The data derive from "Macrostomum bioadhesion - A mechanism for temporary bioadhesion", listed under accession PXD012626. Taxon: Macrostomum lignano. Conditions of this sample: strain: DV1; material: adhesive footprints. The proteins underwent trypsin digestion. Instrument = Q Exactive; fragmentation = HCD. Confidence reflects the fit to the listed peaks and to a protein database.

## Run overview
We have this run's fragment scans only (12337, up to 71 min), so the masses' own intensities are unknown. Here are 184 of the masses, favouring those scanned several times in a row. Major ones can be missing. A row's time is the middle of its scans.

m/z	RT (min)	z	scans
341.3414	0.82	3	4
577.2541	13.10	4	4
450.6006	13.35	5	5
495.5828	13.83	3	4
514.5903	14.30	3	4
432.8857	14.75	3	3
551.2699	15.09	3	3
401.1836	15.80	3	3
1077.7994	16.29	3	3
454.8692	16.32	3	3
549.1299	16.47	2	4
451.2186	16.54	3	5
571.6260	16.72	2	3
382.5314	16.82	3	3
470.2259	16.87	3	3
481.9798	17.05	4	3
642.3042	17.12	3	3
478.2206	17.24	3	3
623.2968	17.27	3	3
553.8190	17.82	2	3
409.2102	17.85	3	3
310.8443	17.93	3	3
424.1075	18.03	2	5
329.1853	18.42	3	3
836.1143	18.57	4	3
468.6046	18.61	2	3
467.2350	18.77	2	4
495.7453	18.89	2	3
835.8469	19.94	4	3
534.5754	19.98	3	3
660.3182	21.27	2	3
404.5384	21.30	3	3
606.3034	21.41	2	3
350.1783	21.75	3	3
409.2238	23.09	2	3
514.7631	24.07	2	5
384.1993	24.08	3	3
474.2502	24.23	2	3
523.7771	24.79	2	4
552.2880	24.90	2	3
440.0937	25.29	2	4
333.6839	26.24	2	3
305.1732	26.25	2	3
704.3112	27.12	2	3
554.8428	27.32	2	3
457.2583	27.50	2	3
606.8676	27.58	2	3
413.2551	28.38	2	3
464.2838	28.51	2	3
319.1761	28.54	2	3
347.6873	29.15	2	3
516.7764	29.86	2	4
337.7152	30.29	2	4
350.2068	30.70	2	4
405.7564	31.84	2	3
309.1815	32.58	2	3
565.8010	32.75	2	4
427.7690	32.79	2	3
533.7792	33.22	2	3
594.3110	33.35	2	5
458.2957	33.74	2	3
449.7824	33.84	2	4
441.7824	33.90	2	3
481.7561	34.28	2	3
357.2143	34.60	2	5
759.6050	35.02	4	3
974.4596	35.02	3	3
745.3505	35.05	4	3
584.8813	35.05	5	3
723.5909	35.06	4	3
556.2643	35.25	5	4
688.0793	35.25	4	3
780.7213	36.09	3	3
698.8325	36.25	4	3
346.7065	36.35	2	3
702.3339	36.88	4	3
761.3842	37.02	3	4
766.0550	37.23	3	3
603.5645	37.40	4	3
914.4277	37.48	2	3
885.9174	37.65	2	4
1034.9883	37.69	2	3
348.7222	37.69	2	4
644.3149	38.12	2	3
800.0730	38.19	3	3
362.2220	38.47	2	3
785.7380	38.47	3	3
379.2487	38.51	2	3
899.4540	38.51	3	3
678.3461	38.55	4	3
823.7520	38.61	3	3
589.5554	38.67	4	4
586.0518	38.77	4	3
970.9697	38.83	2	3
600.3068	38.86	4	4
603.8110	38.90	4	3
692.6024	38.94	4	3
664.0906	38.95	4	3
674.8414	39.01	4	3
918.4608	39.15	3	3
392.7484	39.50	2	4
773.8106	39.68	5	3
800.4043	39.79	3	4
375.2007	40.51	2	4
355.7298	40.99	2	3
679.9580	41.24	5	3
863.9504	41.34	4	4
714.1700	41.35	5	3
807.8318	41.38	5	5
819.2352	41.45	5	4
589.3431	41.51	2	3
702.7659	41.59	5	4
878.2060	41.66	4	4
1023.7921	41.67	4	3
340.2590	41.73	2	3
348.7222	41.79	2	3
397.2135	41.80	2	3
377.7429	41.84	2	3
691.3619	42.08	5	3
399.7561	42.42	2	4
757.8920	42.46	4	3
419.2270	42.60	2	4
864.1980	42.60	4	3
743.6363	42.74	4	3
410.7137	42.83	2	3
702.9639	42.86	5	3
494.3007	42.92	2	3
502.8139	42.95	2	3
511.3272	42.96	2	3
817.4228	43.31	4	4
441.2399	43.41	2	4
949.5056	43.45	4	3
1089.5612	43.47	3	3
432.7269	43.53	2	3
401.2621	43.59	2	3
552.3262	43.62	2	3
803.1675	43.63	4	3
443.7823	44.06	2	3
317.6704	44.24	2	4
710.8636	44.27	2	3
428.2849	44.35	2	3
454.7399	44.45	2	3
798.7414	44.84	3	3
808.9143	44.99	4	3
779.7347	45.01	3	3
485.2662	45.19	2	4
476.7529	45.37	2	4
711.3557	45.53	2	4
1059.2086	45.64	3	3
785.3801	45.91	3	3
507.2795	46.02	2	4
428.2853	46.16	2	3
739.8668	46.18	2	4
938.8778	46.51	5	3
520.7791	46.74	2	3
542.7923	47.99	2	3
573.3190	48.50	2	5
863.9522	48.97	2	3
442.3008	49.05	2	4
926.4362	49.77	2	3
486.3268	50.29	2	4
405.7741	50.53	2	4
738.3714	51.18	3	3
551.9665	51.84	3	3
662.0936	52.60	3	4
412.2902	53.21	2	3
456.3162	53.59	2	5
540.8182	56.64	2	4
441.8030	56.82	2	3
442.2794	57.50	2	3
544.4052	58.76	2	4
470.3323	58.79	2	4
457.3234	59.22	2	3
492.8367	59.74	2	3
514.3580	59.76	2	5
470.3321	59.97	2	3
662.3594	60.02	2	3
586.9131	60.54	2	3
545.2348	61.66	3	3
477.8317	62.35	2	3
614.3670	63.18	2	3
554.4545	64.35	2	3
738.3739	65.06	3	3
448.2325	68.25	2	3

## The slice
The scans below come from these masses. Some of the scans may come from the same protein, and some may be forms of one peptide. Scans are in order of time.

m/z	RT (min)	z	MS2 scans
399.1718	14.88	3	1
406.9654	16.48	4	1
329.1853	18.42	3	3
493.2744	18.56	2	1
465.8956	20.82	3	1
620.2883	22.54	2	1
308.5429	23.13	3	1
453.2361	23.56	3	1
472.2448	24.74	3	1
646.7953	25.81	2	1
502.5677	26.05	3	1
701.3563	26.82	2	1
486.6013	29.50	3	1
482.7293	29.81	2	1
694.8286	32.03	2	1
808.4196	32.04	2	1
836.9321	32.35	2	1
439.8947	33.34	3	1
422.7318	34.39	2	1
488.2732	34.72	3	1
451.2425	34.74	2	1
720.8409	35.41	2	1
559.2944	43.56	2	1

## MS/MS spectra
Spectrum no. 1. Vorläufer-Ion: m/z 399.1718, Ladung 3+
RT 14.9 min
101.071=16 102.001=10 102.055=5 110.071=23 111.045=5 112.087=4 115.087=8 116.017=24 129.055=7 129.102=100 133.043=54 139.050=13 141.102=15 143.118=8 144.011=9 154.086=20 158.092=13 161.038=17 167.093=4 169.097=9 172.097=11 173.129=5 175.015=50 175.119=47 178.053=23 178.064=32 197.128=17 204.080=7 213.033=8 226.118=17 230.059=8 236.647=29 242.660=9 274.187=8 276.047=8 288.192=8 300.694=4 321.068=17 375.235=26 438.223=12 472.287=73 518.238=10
Explained peaks:
112.09: imm R-NH3
133.04: a1
158.09: y1-NH3
175.12: y1
236.65: y4++
274.19: y2
300.69: y5++
321.07: b2
375.24: y3
438.22: y7++
472.29: y4
518.24: y8++
Rank 1: C[Carbamidomethyl]C[Carbamidomethyl]C[Carbamidomethyl]DKPTVR (prob. 0.99)
From: GON domain-containing protein (A0A1I8G1P9)

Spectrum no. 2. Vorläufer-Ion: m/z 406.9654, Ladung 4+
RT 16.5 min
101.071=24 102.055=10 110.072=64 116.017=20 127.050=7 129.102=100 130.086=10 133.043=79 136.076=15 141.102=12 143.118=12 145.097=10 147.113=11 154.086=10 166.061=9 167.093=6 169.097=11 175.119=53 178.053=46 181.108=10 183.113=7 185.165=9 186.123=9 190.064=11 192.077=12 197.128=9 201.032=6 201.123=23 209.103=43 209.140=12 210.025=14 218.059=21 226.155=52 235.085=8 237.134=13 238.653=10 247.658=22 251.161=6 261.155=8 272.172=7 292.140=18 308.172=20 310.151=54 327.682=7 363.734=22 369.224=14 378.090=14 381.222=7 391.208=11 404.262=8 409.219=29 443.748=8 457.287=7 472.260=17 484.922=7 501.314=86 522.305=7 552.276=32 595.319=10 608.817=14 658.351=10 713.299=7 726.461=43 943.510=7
Explained peaks:
110.07: imm H
133.04: imm C(cam)
145.10: a2
175.12: y1
251.16: y4++
292.14: b3-H2O
308.17: internal-AHV
310.15: b3
363.73: y6++
378.09: internal-C[Carbamidomethyl]GC[Carbamidomethyl]
381.22: a4
391.21: b4-H2O
404.26: y3
409.22: b4
443.75: y7++
472.26: y8++
484.92: y12+++
501.31: y4
522.31: b5
552.28: y9++
608.82: y10++
658.35: y11++
726.46: y6
943.51: y8
Rank 1: TAHVIC[Carbamidomethyl]GC[Carbamidomethyl]PKPTKR (prob. 0.99)
From: GON domain-containing protein (A0A1I8G1P9)

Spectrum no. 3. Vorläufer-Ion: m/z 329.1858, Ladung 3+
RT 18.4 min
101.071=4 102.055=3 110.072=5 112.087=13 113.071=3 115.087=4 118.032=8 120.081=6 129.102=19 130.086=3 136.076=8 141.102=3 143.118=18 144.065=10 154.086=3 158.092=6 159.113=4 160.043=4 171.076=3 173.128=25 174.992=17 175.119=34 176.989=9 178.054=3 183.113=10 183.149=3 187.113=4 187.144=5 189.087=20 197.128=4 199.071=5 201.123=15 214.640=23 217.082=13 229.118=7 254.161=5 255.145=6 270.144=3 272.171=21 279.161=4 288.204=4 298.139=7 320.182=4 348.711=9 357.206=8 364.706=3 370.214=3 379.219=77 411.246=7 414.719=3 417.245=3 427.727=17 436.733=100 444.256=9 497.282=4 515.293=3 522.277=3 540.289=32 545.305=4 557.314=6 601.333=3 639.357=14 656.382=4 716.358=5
Explained peaks:
102.06: imm E
112.09: imm R-NH3
158.09: y1-NH3
175.12: y1
189.09: internal-DT-CO
199.07: internal-DT-H2O
201.12: a2
214.64: y3++
217.08: internal-DT
229.12: b2
254.16: y2-H2O
255.15: y2-NH3
272.17: y2
279.16: y4++
320.18: y5-NH3++
370.21: y6-H2O++
379.22: y6++
411.25: y3-NH3
427.73: y7-H2O++
436.73: y7++
540.29: y4-NH3
557.31: y4
639.36: y5-NH3
656.38: y5
Rank 1: IDTVERPR (prob. 0.99)
From: GON domain-containing protein (A0A1I8G1P9)

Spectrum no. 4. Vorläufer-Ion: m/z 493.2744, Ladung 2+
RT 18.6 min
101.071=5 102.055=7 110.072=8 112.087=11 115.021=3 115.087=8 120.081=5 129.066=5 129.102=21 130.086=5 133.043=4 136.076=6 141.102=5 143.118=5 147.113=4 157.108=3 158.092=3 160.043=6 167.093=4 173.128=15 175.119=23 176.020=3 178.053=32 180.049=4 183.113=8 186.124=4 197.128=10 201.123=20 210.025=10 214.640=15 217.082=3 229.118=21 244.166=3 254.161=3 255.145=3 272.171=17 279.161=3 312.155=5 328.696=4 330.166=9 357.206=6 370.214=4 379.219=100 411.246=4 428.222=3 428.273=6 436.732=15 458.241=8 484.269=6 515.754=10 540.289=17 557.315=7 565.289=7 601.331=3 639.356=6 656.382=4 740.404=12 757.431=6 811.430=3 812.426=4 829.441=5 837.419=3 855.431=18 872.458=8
The same neutral mass as scan 3, at another charge and at about the same time. Shared peaks include scan 3's b2, y1, y2, y4, y4++, y5, y6++ and y7++.
Explained peaks:
102.06: imm E
112.09: imm R-NH3
157.11: y1-H2O
158.09: y1-NH3
175.12: y1
201.12: a2
217.08: internal-DT
229.12: b2
254.16: y2-H2O
255.15: y2-NH3
272.17: y2
279.16: y4++
312.16: b3-H2O
328.70: y5++
330.17: b3
370.21: y6-H2O++
379.22: y6++
411.25: y3-NH3
428.22: y7-NH3++
428.27: y3
436.73: y7++
484.27: precursor-H2O++
540.29: y4-NH3
557.32: y4
639.36: y5-NH3
656.38: y5
740.40: y6-NH3
757.43: y6
811.43: b7
855.43: y7-NH3
872.46: y7
Rank 1: IDTVERPR (prob. 0.99)
From: GON domain-containing protein (A0A1I8G1P9)

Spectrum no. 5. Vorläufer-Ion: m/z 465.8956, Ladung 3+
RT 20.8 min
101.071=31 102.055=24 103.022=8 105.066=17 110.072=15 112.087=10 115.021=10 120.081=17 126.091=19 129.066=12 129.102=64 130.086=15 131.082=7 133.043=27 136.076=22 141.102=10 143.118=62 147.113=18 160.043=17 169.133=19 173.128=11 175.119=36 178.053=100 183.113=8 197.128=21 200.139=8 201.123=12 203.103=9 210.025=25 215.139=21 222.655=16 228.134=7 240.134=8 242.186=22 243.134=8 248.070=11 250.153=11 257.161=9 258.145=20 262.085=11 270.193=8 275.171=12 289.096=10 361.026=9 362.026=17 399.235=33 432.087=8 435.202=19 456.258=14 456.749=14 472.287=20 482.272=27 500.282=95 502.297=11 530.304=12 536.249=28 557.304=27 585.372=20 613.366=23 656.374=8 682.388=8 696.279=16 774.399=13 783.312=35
Explained peaks:
101.07: imm Q
102.06: imm E
112.09: imm R-NH3
129.10: y1-H2O
130.09: y1-NH3
133.04: imm C(cam)
147.11: y1
257.16: y2-H2O
258.15: y2-NH3
270.19: b2
275.17: y2
399.24: b3
435.20: y3
472.29: a4
482.27: b4-H2O
500.28: b4
536.25: y4
585.37: a5
613.37: b5
682.39: b6-H2O
696.28: y5
783.31: y6
Rank 1: RLETISC[Carbamidomethyl]TC[Carbamidomethyl]QK (prob. 0.99)
From: GON domain-containing protein (A0A1I8G1P9)

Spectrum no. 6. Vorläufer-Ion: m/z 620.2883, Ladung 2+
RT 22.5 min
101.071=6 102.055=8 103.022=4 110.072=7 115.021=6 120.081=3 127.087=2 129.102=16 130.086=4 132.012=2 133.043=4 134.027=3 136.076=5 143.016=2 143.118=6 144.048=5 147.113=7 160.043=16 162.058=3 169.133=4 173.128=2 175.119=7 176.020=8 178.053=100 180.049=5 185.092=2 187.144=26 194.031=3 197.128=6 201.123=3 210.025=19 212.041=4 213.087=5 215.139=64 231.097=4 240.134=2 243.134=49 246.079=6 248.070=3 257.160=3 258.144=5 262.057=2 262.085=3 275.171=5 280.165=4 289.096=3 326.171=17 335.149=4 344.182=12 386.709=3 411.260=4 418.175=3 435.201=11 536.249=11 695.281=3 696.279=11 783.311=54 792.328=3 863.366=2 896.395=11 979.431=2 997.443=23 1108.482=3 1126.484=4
Against scan 5, the neutral mass is about 156.10 Da lighter. Recurring here: that scan's y1, y2, y3, y4, y5 and y6. Moved by the same mass: scan 5's b3 to 243.13 (b2 here), b4 to 344.18 (b3 here).
Explained peaks:
101.07: imm Q
102.06: imm E
129.10: y1-H2O
130.09: y1-NH3
133.04: imm C(cam)
147.11: y1
173.13: internal-IS-CO
201.12: internal-IS
213.09: internal-ET-H2O
215.14: a2
231.10: internal-ET
243.13: b2
248.07: internal-SC[Carbamidomethyl]
257.16: y2-H2O
258.14: y2-NH3
262.09: internal-C[Carbamidomethyl]T
275.17: y2
289.10: internal-C[Carbamidomethyl]Q
326.17: b3-H2O
344.18: b3
418.18: y3-NH3
435.20: y3
536.25: y4
696.28: y5
783.31: y6
896.40: y7
979.43: y8-H2O
997.44: y8
1108.48: y9-H2O
1126.48: y9
Rank 1: LETISC[Carbamidomethyl]TC[Carbamidomethyl]QK (prob. 0.99)
From: GON domain-containing protein (A0A1I8G1P9)

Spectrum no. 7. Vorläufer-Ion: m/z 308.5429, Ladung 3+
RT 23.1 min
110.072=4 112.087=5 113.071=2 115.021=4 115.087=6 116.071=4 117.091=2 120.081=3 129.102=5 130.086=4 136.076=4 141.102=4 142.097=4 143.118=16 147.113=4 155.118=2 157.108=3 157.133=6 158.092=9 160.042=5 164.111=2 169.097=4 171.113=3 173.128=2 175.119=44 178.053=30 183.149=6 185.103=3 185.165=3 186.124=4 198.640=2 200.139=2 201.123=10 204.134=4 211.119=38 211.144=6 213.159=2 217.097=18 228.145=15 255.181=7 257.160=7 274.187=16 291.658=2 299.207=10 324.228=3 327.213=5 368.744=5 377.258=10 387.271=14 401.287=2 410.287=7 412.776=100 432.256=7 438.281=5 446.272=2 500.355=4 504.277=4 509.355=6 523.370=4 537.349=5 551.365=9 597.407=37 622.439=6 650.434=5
Explained peaks:
112.09: imm R-NH3
143.12: a2
157.11: y1-H2O
158.09: y1-NH3
164.11: b3++
171.11: b2
175.12: y1
183.15: internal-PI-CO
185.17: internal-IV-CO
211.14: internal-PI
213.16: internal-IV
228.15: internal-AR
257.16: y2-NH3
274.19: y2
299.21: y5++
324.23: internal-PII
327.21: b3
368.74: y6-NH3++
377.26: y6++
387.27: y3
412.78: y7++
438.28: internal-ARPI
500.36: y4
509.36: a5
537.35: b5
597.41: y5
622.44: a6
650.43: b6
Rank 1: VARPIIVR (prob. 0.99)
From: GON domain-containing protein (A0A1I8G1P9)

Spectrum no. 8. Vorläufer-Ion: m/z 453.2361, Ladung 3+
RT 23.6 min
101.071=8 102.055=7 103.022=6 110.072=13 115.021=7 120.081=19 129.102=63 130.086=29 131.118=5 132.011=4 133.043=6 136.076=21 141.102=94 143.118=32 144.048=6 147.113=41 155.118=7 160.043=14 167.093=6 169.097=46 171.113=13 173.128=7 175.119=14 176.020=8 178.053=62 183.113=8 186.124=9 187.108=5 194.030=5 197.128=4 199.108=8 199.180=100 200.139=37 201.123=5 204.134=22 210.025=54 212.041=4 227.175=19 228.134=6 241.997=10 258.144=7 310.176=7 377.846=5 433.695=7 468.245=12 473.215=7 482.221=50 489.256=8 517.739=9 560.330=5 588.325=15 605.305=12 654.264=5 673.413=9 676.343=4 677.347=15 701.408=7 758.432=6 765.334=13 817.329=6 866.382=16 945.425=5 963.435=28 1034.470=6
Explained peaks:
110.07: imm H
129.10: y1-H2O
130.09: y1-NH3
133.04: imm C(cam)
136.08: imm Y
147.11: y1
199.18: a2
227.18: b2
310.18: y2
377.85: y10+++
433.70: y7++
468.25: y4
473.22: y8-H2O++
482.22: y8++
517.74: y9++
605.31: y5
654.26: internal-PTC[Carbamidomethyl]HGT
765.33: y6
866.38: y7
945.43: y8-H2O
963.44: y8
1034.47: y9
Rank 1: IIPAPTC[Carbamidomethyl]HGTYK (prob. 0.99)
From: GON domain-containing protein (A0A1I8G1P9)

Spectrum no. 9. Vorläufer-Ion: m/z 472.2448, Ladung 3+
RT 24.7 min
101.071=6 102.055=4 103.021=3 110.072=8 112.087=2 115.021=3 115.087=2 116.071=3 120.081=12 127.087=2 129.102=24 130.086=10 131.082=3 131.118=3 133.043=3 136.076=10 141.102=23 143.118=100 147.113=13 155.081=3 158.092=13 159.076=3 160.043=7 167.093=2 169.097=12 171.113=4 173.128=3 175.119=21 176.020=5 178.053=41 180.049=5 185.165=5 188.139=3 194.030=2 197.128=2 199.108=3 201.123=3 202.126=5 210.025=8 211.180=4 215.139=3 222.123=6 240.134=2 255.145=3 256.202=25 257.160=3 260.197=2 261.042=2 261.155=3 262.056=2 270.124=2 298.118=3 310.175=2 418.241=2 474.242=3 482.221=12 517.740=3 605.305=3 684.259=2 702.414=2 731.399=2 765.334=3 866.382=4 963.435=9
Compared with scan 8, the neutral mass is about 57.03 Da heavier. Shared peaks include that scan's y1, y2, y5, y6, y7, y8, y8++ and y9++.
Explained peaks:
110.07: imm H
129.10: y1-H2O
130.09: y1-NH3
131.08: internal-GT-CO
133.04: imm C(cam)
136.08: imm Y
141.10: internal-PA-CO
143.12: a1
147.11: y1
159.08: internal-GT
169.10: internal-PA
171.11: b1
199.11: internal-PT
256.20: a2
310.18: y2
474.24: b8++
482.22: y8++
517.74: y9++
605.31: y5
765.33: y6
866.38: y7
963.44: y8
Rank 1: [Carbamidomethyl]-IIPAPTC[Carbamidomethyl]HGTYK (prob. 0.90)
From: GON domain-containing protein (A0A1I8G1P9)

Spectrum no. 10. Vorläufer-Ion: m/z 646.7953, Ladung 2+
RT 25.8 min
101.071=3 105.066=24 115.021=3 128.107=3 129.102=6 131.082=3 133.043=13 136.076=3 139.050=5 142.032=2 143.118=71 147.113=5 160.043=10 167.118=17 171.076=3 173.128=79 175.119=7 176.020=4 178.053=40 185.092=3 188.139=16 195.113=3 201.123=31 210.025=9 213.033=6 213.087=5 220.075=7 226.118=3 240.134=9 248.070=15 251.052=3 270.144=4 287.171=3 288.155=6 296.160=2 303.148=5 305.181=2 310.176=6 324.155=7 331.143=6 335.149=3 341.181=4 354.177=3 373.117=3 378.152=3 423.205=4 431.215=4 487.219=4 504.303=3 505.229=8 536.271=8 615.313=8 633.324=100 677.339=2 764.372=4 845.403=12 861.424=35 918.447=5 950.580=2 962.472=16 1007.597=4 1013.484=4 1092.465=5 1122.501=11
Explained peaks:
129.10: y1-H2O
133.04: imm C(cam)
136.08: imm Y
147.11: y1
173.13: a2
201.12: b2
270.14: b3-H2O
288.16: b3
310.18: y2
324.16: internal-PPE
373.12: internal-C[Carbamidomethyl]PD
423.21: y7++
487.22: internal-PPEY
536.27: y4
615.31: y5-H2O
633.32: y5
845.40: y7
1092.47: y9
Rank 1: SISC[Carbamidomethyl]PDPPEYK (prob. 0.99)
From: GON domain-containing protein (A0A1I8G1P9)

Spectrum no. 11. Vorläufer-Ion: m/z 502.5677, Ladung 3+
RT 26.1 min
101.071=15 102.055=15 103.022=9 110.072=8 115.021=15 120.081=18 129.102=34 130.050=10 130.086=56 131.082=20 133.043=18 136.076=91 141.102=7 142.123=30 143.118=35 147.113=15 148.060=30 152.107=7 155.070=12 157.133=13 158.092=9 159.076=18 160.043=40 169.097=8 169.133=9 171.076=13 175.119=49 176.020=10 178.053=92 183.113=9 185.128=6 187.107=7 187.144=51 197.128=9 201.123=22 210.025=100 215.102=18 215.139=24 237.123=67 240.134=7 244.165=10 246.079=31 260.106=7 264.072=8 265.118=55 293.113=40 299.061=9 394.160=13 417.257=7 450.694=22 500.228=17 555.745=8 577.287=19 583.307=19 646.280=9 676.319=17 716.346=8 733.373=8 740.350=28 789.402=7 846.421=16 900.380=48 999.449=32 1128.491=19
Explained peaks:
102.06: imm E
133.04: imm C(cam)
136.08: imm Y
158.09: y1-NH3
175.12: y1
187.14: a2
197.13: b2-H2O
215.14: b2
394.16: internal-TYE
417.26: y3
450.69: y6++
500.23: y7++
555.75: y8-H2O++
577.29: y4
646.28: y9++
740.35: y5
900.38: y6
999.45: y7
1128.49: y8
Rank 1: ITYEVC[Carbamidomethyl]YC[Carbamidomethyl]NKR (prob. 0.99)
From: GON domain-containing protein (A0A1I8G1P9)

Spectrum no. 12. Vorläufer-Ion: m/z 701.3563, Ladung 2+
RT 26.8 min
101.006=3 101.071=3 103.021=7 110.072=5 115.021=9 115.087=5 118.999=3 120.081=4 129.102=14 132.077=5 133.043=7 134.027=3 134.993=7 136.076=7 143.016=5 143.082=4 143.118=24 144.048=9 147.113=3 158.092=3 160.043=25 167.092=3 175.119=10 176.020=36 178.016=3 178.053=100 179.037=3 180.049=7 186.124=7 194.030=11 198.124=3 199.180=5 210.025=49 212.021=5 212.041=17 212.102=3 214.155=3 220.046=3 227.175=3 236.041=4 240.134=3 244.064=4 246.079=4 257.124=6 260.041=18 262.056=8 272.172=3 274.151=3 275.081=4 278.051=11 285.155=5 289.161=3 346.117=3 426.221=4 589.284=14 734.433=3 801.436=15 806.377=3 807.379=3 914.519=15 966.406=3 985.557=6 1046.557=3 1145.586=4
Explained peaks:
110.07: imm H
115.09: a2
133.04: imm C(cam)
136.08: imm Y
143.08: b2
158.09: y1-NH3
175.12: y1
257.12: b3
289.16: y2
426.22: y3
589.28: y4
801.44: y6
914.52: y7
985.56: y8
1145.59: y9
Rank 1: AANC[Carbamidomethyl]ALVIYHNR (prob. 0.99)
From: GON domain-containing protein (A0A1I8G1P9)

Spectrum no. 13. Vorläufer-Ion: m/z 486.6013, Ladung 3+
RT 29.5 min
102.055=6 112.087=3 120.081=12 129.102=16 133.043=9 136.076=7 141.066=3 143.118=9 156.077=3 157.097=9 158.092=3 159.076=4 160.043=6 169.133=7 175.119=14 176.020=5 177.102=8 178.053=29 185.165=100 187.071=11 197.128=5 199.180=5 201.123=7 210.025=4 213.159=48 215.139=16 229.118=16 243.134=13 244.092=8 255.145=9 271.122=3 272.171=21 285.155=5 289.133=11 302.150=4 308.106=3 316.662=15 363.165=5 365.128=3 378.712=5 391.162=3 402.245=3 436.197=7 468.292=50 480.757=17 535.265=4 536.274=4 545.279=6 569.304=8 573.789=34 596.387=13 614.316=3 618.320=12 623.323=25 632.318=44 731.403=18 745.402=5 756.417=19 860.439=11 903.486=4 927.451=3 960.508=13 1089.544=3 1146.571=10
Explained peaks:
102.06: imm E
112.09: imm R-NH3
120.08: imm F
129.10: internal-VG-CO
133.04: imm C(cam)
157.10: internal-VG
158.09: y1-NH3
159.08: internal-GE-CO
169.13: internal-PV-CO
175.12: y1
185.17: a2
187.07: internal-GE
197.13: internal-PV
213.16: b2
244.09: internal-GEG
255.15: y2-NH3
272.17: y2
289.13: internal-C[Carbamidomethyl]K
308.11: internal-FC[Carbamidomethyl]
365.13: internal-GFC[Carbamidomethyl]
378.71: y6++
391.16: internal-GEGF
468.29: y4
480.76: y8++
536.27: y9-H2O++
545.28: y9++
573.79: y10++
596.39: y5
614.32: y11-H2O++
623.32: y11++
756.42: y6
903.49: y7
960.51: y8
1089.54: y9
1146.57: y10
Rank 1: VLVGEGFC[Carbamidomethyl]KPVPR (prob. 0.99)
From: GON domain-containing protein (A0A1I8G1P9)

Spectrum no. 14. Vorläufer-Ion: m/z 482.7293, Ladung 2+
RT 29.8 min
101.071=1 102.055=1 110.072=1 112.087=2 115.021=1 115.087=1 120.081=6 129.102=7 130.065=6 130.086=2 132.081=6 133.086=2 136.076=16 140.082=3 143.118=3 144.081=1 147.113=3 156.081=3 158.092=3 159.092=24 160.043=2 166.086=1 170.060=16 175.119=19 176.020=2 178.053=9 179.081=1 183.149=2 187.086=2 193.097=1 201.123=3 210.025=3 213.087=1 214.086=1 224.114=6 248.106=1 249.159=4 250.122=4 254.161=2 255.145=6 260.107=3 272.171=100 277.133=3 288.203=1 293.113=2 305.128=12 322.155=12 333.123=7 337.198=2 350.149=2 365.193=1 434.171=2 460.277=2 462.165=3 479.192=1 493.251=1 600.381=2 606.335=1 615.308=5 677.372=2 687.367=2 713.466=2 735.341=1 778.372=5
Explained peaks:
102.06: imm E
112.09: imm R-NH3
136.08: imm Y
158.09: y1-NH3
159.09: imm W
175.12: y1
213.09: internal-DP
254.16: y2-H2O
255.15: y2-NH3
272.17: y2
293.11: internal-YE
322.16: a2
350.15: b2
479.19: b3
615.31: y5
778.37: y6
Rank 1: WYEVDPR (prob. 0.98)
From: GON domain-containing protein (A0A1I8G1P9)

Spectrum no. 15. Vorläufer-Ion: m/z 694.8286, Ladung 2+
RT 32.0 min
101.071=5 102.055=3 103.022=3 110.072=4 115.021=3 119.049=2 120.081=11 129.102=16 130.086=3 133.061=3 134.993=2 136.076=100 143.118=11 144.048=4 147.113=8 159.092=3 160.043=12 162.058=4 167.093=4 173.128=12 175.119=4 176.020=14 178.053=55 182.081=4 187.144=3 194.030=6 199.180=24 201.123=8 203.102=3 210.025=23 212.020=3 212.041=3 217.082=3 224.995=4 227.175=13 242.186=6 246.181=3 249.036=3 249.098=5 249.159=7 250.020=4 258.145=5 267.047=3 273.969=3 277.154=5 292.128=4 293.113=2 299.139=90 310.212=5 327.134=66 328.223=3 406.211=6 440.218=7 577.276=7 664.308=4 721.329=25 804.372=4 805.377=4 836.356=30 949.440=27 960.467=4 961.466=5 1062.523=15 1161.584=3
Explained peaks:
129.10: y1-H2O
130.09: y1-NH3
136.08: imm Y
147.11: y1
199.18: internal-IL-CO
227.18: internal-IL
246.18: y2
249.16: internal-YI-CO
277.15: internal-YI
299.14: a2
327.13: b2
406.21: y3
440.22: b3
577.28: y5
664.31: y6
721.33: y7
836.36: y8
949.44: y9
1062.52: y10
Rank 1: YYILDGSGNC[Carbamidomethyl]VK (prob. 0.99)
From: GON domain-containing protein (A0A1I8G1P9)

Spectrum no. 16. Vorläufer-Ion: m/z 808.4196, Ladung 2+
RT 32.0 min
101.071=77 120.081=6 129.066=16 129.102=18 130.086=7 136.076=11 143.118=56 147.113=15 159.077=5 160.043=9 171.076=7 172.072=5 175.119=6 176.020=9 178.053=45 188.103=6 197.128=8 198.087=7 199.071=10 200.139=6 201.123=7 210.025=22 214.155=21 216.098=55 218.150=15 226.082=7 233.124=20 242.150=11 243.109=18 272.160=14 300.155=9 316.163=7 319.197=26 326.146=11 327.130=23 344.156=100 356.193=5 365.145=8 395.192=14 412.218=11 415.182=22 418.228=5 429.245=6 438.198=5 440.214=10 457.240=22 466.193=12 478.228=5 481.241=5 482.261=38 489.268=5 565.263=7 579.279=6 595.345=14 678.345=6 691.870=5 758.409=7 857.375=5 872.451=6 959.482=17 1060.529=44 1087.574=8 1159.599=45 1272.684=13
Explained peaks:
101.07: imm Q
129.10: y1-H2O
130.09: y1-NH3
136.08: imm Y
147.11: y1
188.10: a2
198.09: b2-H2O
199.07: b2-NH3
200.14: y2-H2O
201.12: y2-NH3
214.16: internal-QI-CO
216.10: b2
218.15: y2
242.15: internal-QI
243.11: internal-NQ
316.16: a3
319.20: y3
326.15: b3-H2O
327.13: b3-NH3
344.16: b3
356.19: internal-NQI
365.15: internal-SNY
429.25: a4
440.21: b4-NH3
457.24: b4
466.19: internal-TSNY
478.23: internal-SNYI
482.26: y4
595.35: y5
691.87: y12-H2O++
758.41: y6
872.45: y7
959.48: y8
1060.53: y9
1159.60: y10
1272.68: y11
Rank 1: TNQIVTSNYIYTAK (prob. 0.99)
From: GON domain-containing protein (A0A1I8G1P9)

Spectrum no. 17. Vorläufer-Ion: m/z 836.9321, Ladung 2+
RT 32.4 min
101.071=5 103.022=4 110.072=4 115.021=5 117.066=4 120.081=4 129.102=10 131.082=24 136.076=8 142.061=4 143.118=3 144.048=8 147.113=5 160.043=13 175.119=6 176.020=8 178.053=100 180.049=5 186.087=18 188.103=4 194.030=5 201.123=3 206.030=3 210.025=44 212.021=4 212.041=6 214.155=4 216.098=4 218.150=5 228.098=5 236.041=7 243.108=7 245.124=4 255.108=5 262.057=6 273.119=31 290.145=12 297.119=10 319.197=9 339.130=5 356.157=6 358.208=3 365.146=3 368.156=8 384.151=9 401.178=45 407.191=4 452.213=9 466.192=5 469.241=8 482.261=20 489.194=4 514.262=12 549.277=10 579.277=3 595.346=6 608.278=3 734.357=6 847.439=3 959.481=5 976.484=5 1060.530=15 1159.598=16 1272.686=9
Relative to scan 16, this peptide measures about 57.03 Da heavier. Shared peaks include scan 16's y2, y3, y4, y5, y8, y9, y10 and y11. Moved by the same mass: scan 16's b2 to 273.12, b3 to 401.18, b4 to 514.26.
Explained peaks:
101.07: imm Q
129.10: y1-H2O
131.08: a1
136.08: imm Y
147.11: y1
201.12: y2-NH3
218.15: y2
245.12: a2
255.11: b2-H2O
273.12: b2
319.20: y3
365.15: internal-SNY
384.15: b3-NH3
401.18: b3
466.19: internal-TSNY
482.26: y4
514.26: b4
595.35: y5
959.48: y8
1060.53: y9
1159.60: y10
1272.69: y11
Rank 1: [Carbamidomethyl]-TNQIVTSNYIYTAK (prob. 0.75)
From: GON domain-containing protein (A0A1I8G1P9), if the peptide is right

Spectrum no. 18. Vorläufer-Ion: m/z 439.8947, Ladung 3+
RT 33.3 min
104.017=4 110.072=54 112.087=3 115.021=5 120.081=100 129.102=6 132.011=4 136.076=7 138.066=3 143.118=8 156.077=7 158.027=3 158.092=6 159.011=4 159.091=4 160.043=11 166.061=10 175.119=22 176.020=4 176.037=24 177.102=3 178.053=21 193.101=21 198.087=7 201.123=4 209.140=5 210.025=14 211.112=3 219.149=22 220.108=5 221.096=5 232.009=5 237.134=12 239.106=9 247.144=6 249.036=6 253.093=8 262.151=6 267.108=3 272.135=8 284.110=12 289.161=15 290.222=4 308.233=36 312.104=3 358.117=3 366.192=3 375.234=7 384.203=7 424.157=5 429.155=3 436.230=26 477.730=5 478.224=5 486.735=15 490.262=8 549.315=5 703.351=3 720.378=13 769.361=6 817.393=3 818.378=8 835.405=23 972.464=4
Explained peaks:
110.07: imm H
112.09: imm R-NH3
120.08: imm F
158.09: y1-NH3
175.12: y1
209.14: internal-VH-CO
219.15: a2
237.13: internal-VH
247.14: b2
253.09: internal-HN[Deamidated]
272.14: y2-NH3
289.16: y2
384.20: internal-FVH
424.16: internal-HN[Deamidated]GN
436.23: y3
478.22: y8-NH3++
486.74: y8++
549.32: y4
703.35: y6-NH3
720.38: y6
769.36: b7
818.38: y7-NH3
835.41: y7
972.46: y8
Rank 1: VFVHN[Deamidated]GNLFNR (prob. 0.99)
From: GON domain-containing protein (A0A1I8G1P9)

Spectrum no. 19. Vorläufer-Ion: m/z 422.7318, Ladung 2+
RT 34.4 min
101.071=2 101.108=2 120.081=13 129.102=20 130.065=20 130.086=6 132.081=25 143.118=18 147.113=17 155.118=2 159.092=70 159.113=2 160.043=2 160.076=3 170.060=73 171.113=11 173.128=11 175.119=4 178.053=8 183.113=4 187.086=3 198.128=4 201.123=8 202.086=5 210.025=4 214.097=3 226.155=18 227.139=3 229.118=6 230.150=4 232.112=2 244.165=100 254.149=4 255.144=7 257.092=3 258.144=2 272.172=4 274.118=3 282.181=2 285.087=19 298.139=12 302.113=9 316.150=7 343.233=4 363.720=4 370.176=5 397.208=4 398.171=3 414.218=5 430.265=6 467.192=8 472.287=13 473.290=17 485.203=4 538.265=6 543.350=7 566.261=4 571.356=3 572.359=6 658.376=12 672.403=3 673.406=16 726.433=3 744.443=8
Explained peaks:
101.11: imm K
129.10: y1-H2O
130.09: y1-NH3
147.11: y1
159.09: imm W
226.16: y2-H2O
227.14: y2-NH3
244.17: y2
274.12: a2
298.14: internal-DIS-H2O
302.11: b2
316.15: internal-DIS
343.23: y3
414.22: precursor-NH3++
430.27: y4
543.35: y5
658.38: y6
Rank 1: WDISVPK (prob. 0.99)
From: GON domain-containing protein (A0A1I8G1P9)

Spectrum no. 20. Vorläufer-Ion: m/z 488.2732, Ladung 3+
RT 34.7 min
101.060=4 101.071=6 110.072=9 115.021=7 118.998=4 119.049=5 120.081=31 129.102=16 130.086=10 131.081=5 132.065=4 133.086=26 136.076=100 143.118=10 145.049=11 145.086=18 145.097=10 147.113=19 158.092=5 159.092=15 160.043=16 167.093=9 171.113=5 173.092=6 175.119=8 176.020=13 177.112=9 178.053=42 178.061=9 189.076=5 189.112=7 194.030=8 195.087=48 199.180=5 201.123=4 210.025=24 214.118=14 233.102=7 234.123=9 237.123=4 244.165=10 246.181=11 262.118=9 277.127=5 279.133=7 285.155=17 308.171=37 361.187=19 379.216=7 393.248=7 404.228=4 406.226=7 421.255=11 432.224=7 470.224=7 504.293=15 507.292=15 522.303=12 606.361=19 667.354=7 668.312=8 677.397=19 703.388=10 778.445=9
Explained peaks:
110.07: imm H
120.08: imm F
129.10: y1-H2O
130.09: y1-NH3
136.08: imm Y
143.12: internal-AV-CO
145.10: internal-TA-CO
147.11: y1
167.09: a2
171.11: internal-AV
173.09: internal-TA
195.09: b2
214.12: internal-VN
234.12: internal-NF-CO
246.18: y2
262.12: internal-NF
285.16: internal-AVN
308.17: b3
361.19: internal-VNF
393.25: y3
421.26: b4
432.22: internal-AVNF
504.29: b5-H2O
507.29: y4
522.30: b5
606.36: y5
667.35: b6-H2O
677.40: y6
703.39: y12++
778.45: y7
Rank 1: GHIITYTAVNFVK (prob. 0.99)
From: GON domain-containing protein (A0A1I8G1P9)

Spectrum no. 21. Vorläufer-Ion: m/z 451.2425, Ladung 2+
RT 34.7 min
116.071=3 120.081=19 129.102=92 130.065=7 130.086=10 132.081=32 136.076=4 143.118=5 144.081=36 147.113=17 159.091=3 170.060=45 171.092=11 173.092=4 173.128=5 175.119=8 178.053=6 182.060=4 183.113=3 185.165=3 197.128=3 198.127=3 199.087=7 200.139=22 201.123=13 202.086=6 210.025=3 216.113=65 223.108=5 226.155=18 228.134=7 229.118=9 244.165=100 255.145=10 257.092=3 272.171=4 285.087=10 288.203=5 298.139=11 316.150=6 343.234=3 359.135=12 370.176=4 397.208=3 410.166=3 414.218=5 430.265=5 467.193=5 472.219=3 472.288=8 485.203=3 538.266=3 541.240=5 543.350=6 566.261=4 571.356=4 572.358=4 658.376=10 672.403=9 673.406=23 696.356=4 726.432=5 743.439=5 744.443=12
Against scan 19, the neutral mass is about 57.02 Da heavier. Shared peaks include scan 19's y1, y2, y3, y4, y5 and y6. Moved by the same mass: scan 19's b2 to 359.14.
Explained peaks:
129.10: y1-H2O
130.09: y1-NH3
147.11: y1
159.09: imm W
216.11: a1
226.16: y2-H2O
244.17: y2
298.14: internal-DIS-H2O
316.15: internal-DIS
343.23: y3
359.14: b2
430.27: y4
472.22: b3
541.24: b4-H2O
543.35: y5
658.38: y6
Rank 1: [Carbamidomethyl]-WDISVPK (prob. 0.90)
From: GON domain-containing protein (A0A1I8G1P9)

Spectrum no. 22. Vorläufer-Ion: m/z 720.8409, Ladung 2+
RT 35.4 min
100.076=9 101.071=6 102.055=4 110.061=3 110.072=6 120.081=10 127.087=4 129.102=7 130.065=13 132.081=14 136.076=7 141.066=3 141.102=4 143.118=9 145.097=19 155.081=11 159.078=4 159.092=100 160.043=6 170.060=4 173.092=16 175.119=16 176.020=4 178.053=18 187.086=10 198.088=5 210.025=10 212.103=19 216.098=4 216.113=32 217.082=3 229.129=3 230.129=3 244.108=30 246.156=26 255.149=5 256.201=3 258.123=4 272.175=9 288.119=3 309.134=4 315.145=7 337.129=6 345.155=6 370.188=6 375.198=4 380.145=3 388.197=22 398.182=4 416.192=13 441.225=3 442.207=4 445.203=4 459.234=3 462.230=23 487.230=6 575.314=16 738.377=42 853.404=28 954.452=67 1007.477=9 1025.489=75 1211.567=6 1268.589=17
Explained peaks:
102.06: imm E
136.08: imm Y
141.07: internal-TG-H2O
145.10: a2
155.08: b2-H2O
159.08: internal-TG
159.09: imm W
173.09: b2
175.12: y1
212.10: b3-H2O
216.11: internal-GW-CO
217.08: internal-TD
229.13: y2-NH3
230.13: internal-WA-CO
244.11: internal-GW
246.16: y2
258.12: internal-WA
288.12: internal-ATD
315.15: internal-GWA
345.16: internal-TGW
375.20: y3
380.15: internal-TDY
388.20: a4
398.18: b4-H2O
416.19: b4
445.20: y4-NH3
459.23: a5
462.23: y4
487.23: b5
575.31: y5
738.38: y6
853.40: y7
954.45: y8
1007.48: y9-H2O
1025.49: y9
1211.57: y10
1268.59: y11
Rank 1: ATGWATDYISEAR (prob. 0.99)
From: GON domain-containing protein (A0A1I8G1P9)

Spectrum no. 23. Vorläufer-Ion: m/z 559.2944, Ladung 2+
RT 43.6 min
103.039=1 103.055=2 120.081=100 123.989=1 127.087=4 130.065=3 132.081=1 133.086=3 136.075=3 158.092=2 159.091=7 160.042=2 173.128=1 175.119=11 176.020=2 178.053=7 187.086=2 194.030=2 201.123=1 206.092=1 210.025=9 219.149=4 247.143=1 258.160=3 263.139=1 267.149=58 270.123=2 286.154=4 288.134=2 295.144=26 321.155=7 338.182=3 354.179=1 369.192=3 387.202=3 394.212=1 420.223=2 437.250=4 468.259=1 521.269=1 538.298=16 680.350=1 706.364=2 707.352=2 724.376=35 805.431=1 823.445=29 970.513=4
Explained peaks:
120.08: imm F
136.08: imm Y
158.09: y1-NH3
159.09: imm W
173.13: internal-TV-CO
175.12: y1
201.12: internal-TV
219.15: internal-FV-CO
247.14: internal-FV
258.16: internal-VW-CO
263.14: internal-VY
267.15: a2
270.12: internal-WT-H2O
286.15: internal-VW
288.13: internal-WT
295.14: b2
321.16: y2-NH3
338.18: y2
354.18: y5-NH3++
369.19: internal-VWT-H2O
387.20: internal-VWT
394.21: b3
420.22: y3-NH3
437.25: y3
521.27: y4-NH3
538.30: y4
706.36: y5-H2O
707.35: y5-NH3
724.38: y5
805.43: y6-H2O
823.45: y6
970.51: y7
Rank 1: FFVWTVYR (prob. 0.99)
From: GON domain-containing protein (A0A1I8G1P9)

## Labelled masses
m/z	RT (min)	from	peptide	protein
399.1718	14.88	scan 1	C[Carbamidomethyl]C[Carbamidomethyl]C[Carbamidomethyl]DKPTVR	GON domain-containing protein (A0A1I8G1P9)
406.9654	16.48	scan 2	TAHVIC[Carbamidomethyl]GC[Carbamidomethyl]PKPTKR	GON domain-containing protein (A0A1I8G1P9)
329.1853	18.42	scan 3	IDTVERPR	GON domain-containing protein (A0A1I8G1P9)
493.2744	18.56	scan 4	IDTVERPR	GON domain-containing protein (A0A1I8G1P9)
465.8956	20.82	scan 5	RLETISC[Carbamidomethyl]TC[Carbamidomethyl]QK	GON domain-containing protein (A0A1I8G1P9)
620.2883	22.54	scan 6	LETISC[Carbamidomethyl]TC[Carbamidomethyl]QK	GON domain-containing protein (A0A1I8G1P9)
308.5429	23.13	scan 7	VARPIIVR	GON domain-containing protein (A0A1I8G1P9)
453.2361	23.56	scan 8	IIPAPTC[Carbamidomethyl]HGTYK	GON domain-containing protein (A0A1I8G1P9)
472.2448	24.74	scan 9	[Carbamidomethyl]-IIPAPTC[Carbamidomethyl]HGTYK	GON domain-containing protein (A0A1I8G1P9)
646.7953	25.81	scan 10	SISC[Carbamidomethyl]PDPPEYK	GON domain-containing protein (A0A1I8G1P9)
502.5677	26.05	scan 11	ITYEVC[Carbamidomethyl]YC[Carbamidomethyl]NKR	GON domain-containing protein (A0A1I8G1P9)
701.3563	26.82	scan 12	AANC[Carbamidomethyl]ALVIYHNR	GON domain-containing protein (A0A1I8G1P9)
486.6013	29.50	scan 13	VLVGEGFC[Carbamidomethyl]KPVPR	GON domain-containing protein (A0A1I8G1P9)
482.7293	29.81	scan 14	WYEVDPR	GON domain-containing protein (A0A1I8G1P9)
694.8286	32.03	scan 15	YYILDGSGNC[Carbamidomethyl]VK	GON domain-containing protein (A0A1I8G1P9)
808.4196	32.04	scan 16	TNQIVTSNYIYTAK	GON domain-containing protein (A0A1I8G1P9)
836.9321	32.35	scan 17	[Carbamidomethyl]-TNQIVTSNYIYTAK (uncertain)	GON domain-containing protein (A0A1I8G1P9), if the peptide is right
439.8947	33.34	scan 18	VFVHN[Deamidated]GNLFNR	GON domain-containing protein (A0A1I8G1P9)
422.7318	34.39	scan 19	WDISVPK	GON domain-containing protein (A0A1I8G1P9)
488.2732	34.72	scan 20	GHIITYTAVNFVK	GON domain-containing protein (A0A1I8G1P9)
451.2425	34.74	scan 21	[Carbamidomethyl]-WDISVPK	GON domain-containing protein (A0A1I8G1P9)
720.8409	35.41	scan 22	ATGWATDYISEAR	GON domain-containing protein (A0A1I8G1P9)
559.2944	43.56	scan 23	FFVWTVYR	GON domain-containing protein (A0A1I8G1P9)

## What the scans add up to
- Scans 1, 2, 3, 4, 5, 6, 7, 8, 9, 10, 11, 12, 13, 14, 15, 16, 18, 19, 20, 21, 22 and 23: 19 peptides of GON domain-containing protein (A0A1I8G1P9). These scans cover residues 43-50, 129-140, 219-231, 462-472, 773-785, 788-799, 815-822, 950-960, 1010-1023, 1172-1179, 1216-1233, 1424-1430, 1461-1473, 1654-1662, 1677-1688, 1835-1845 and 1889-1902 of its 4800 residues. Scan 17 may belong here too.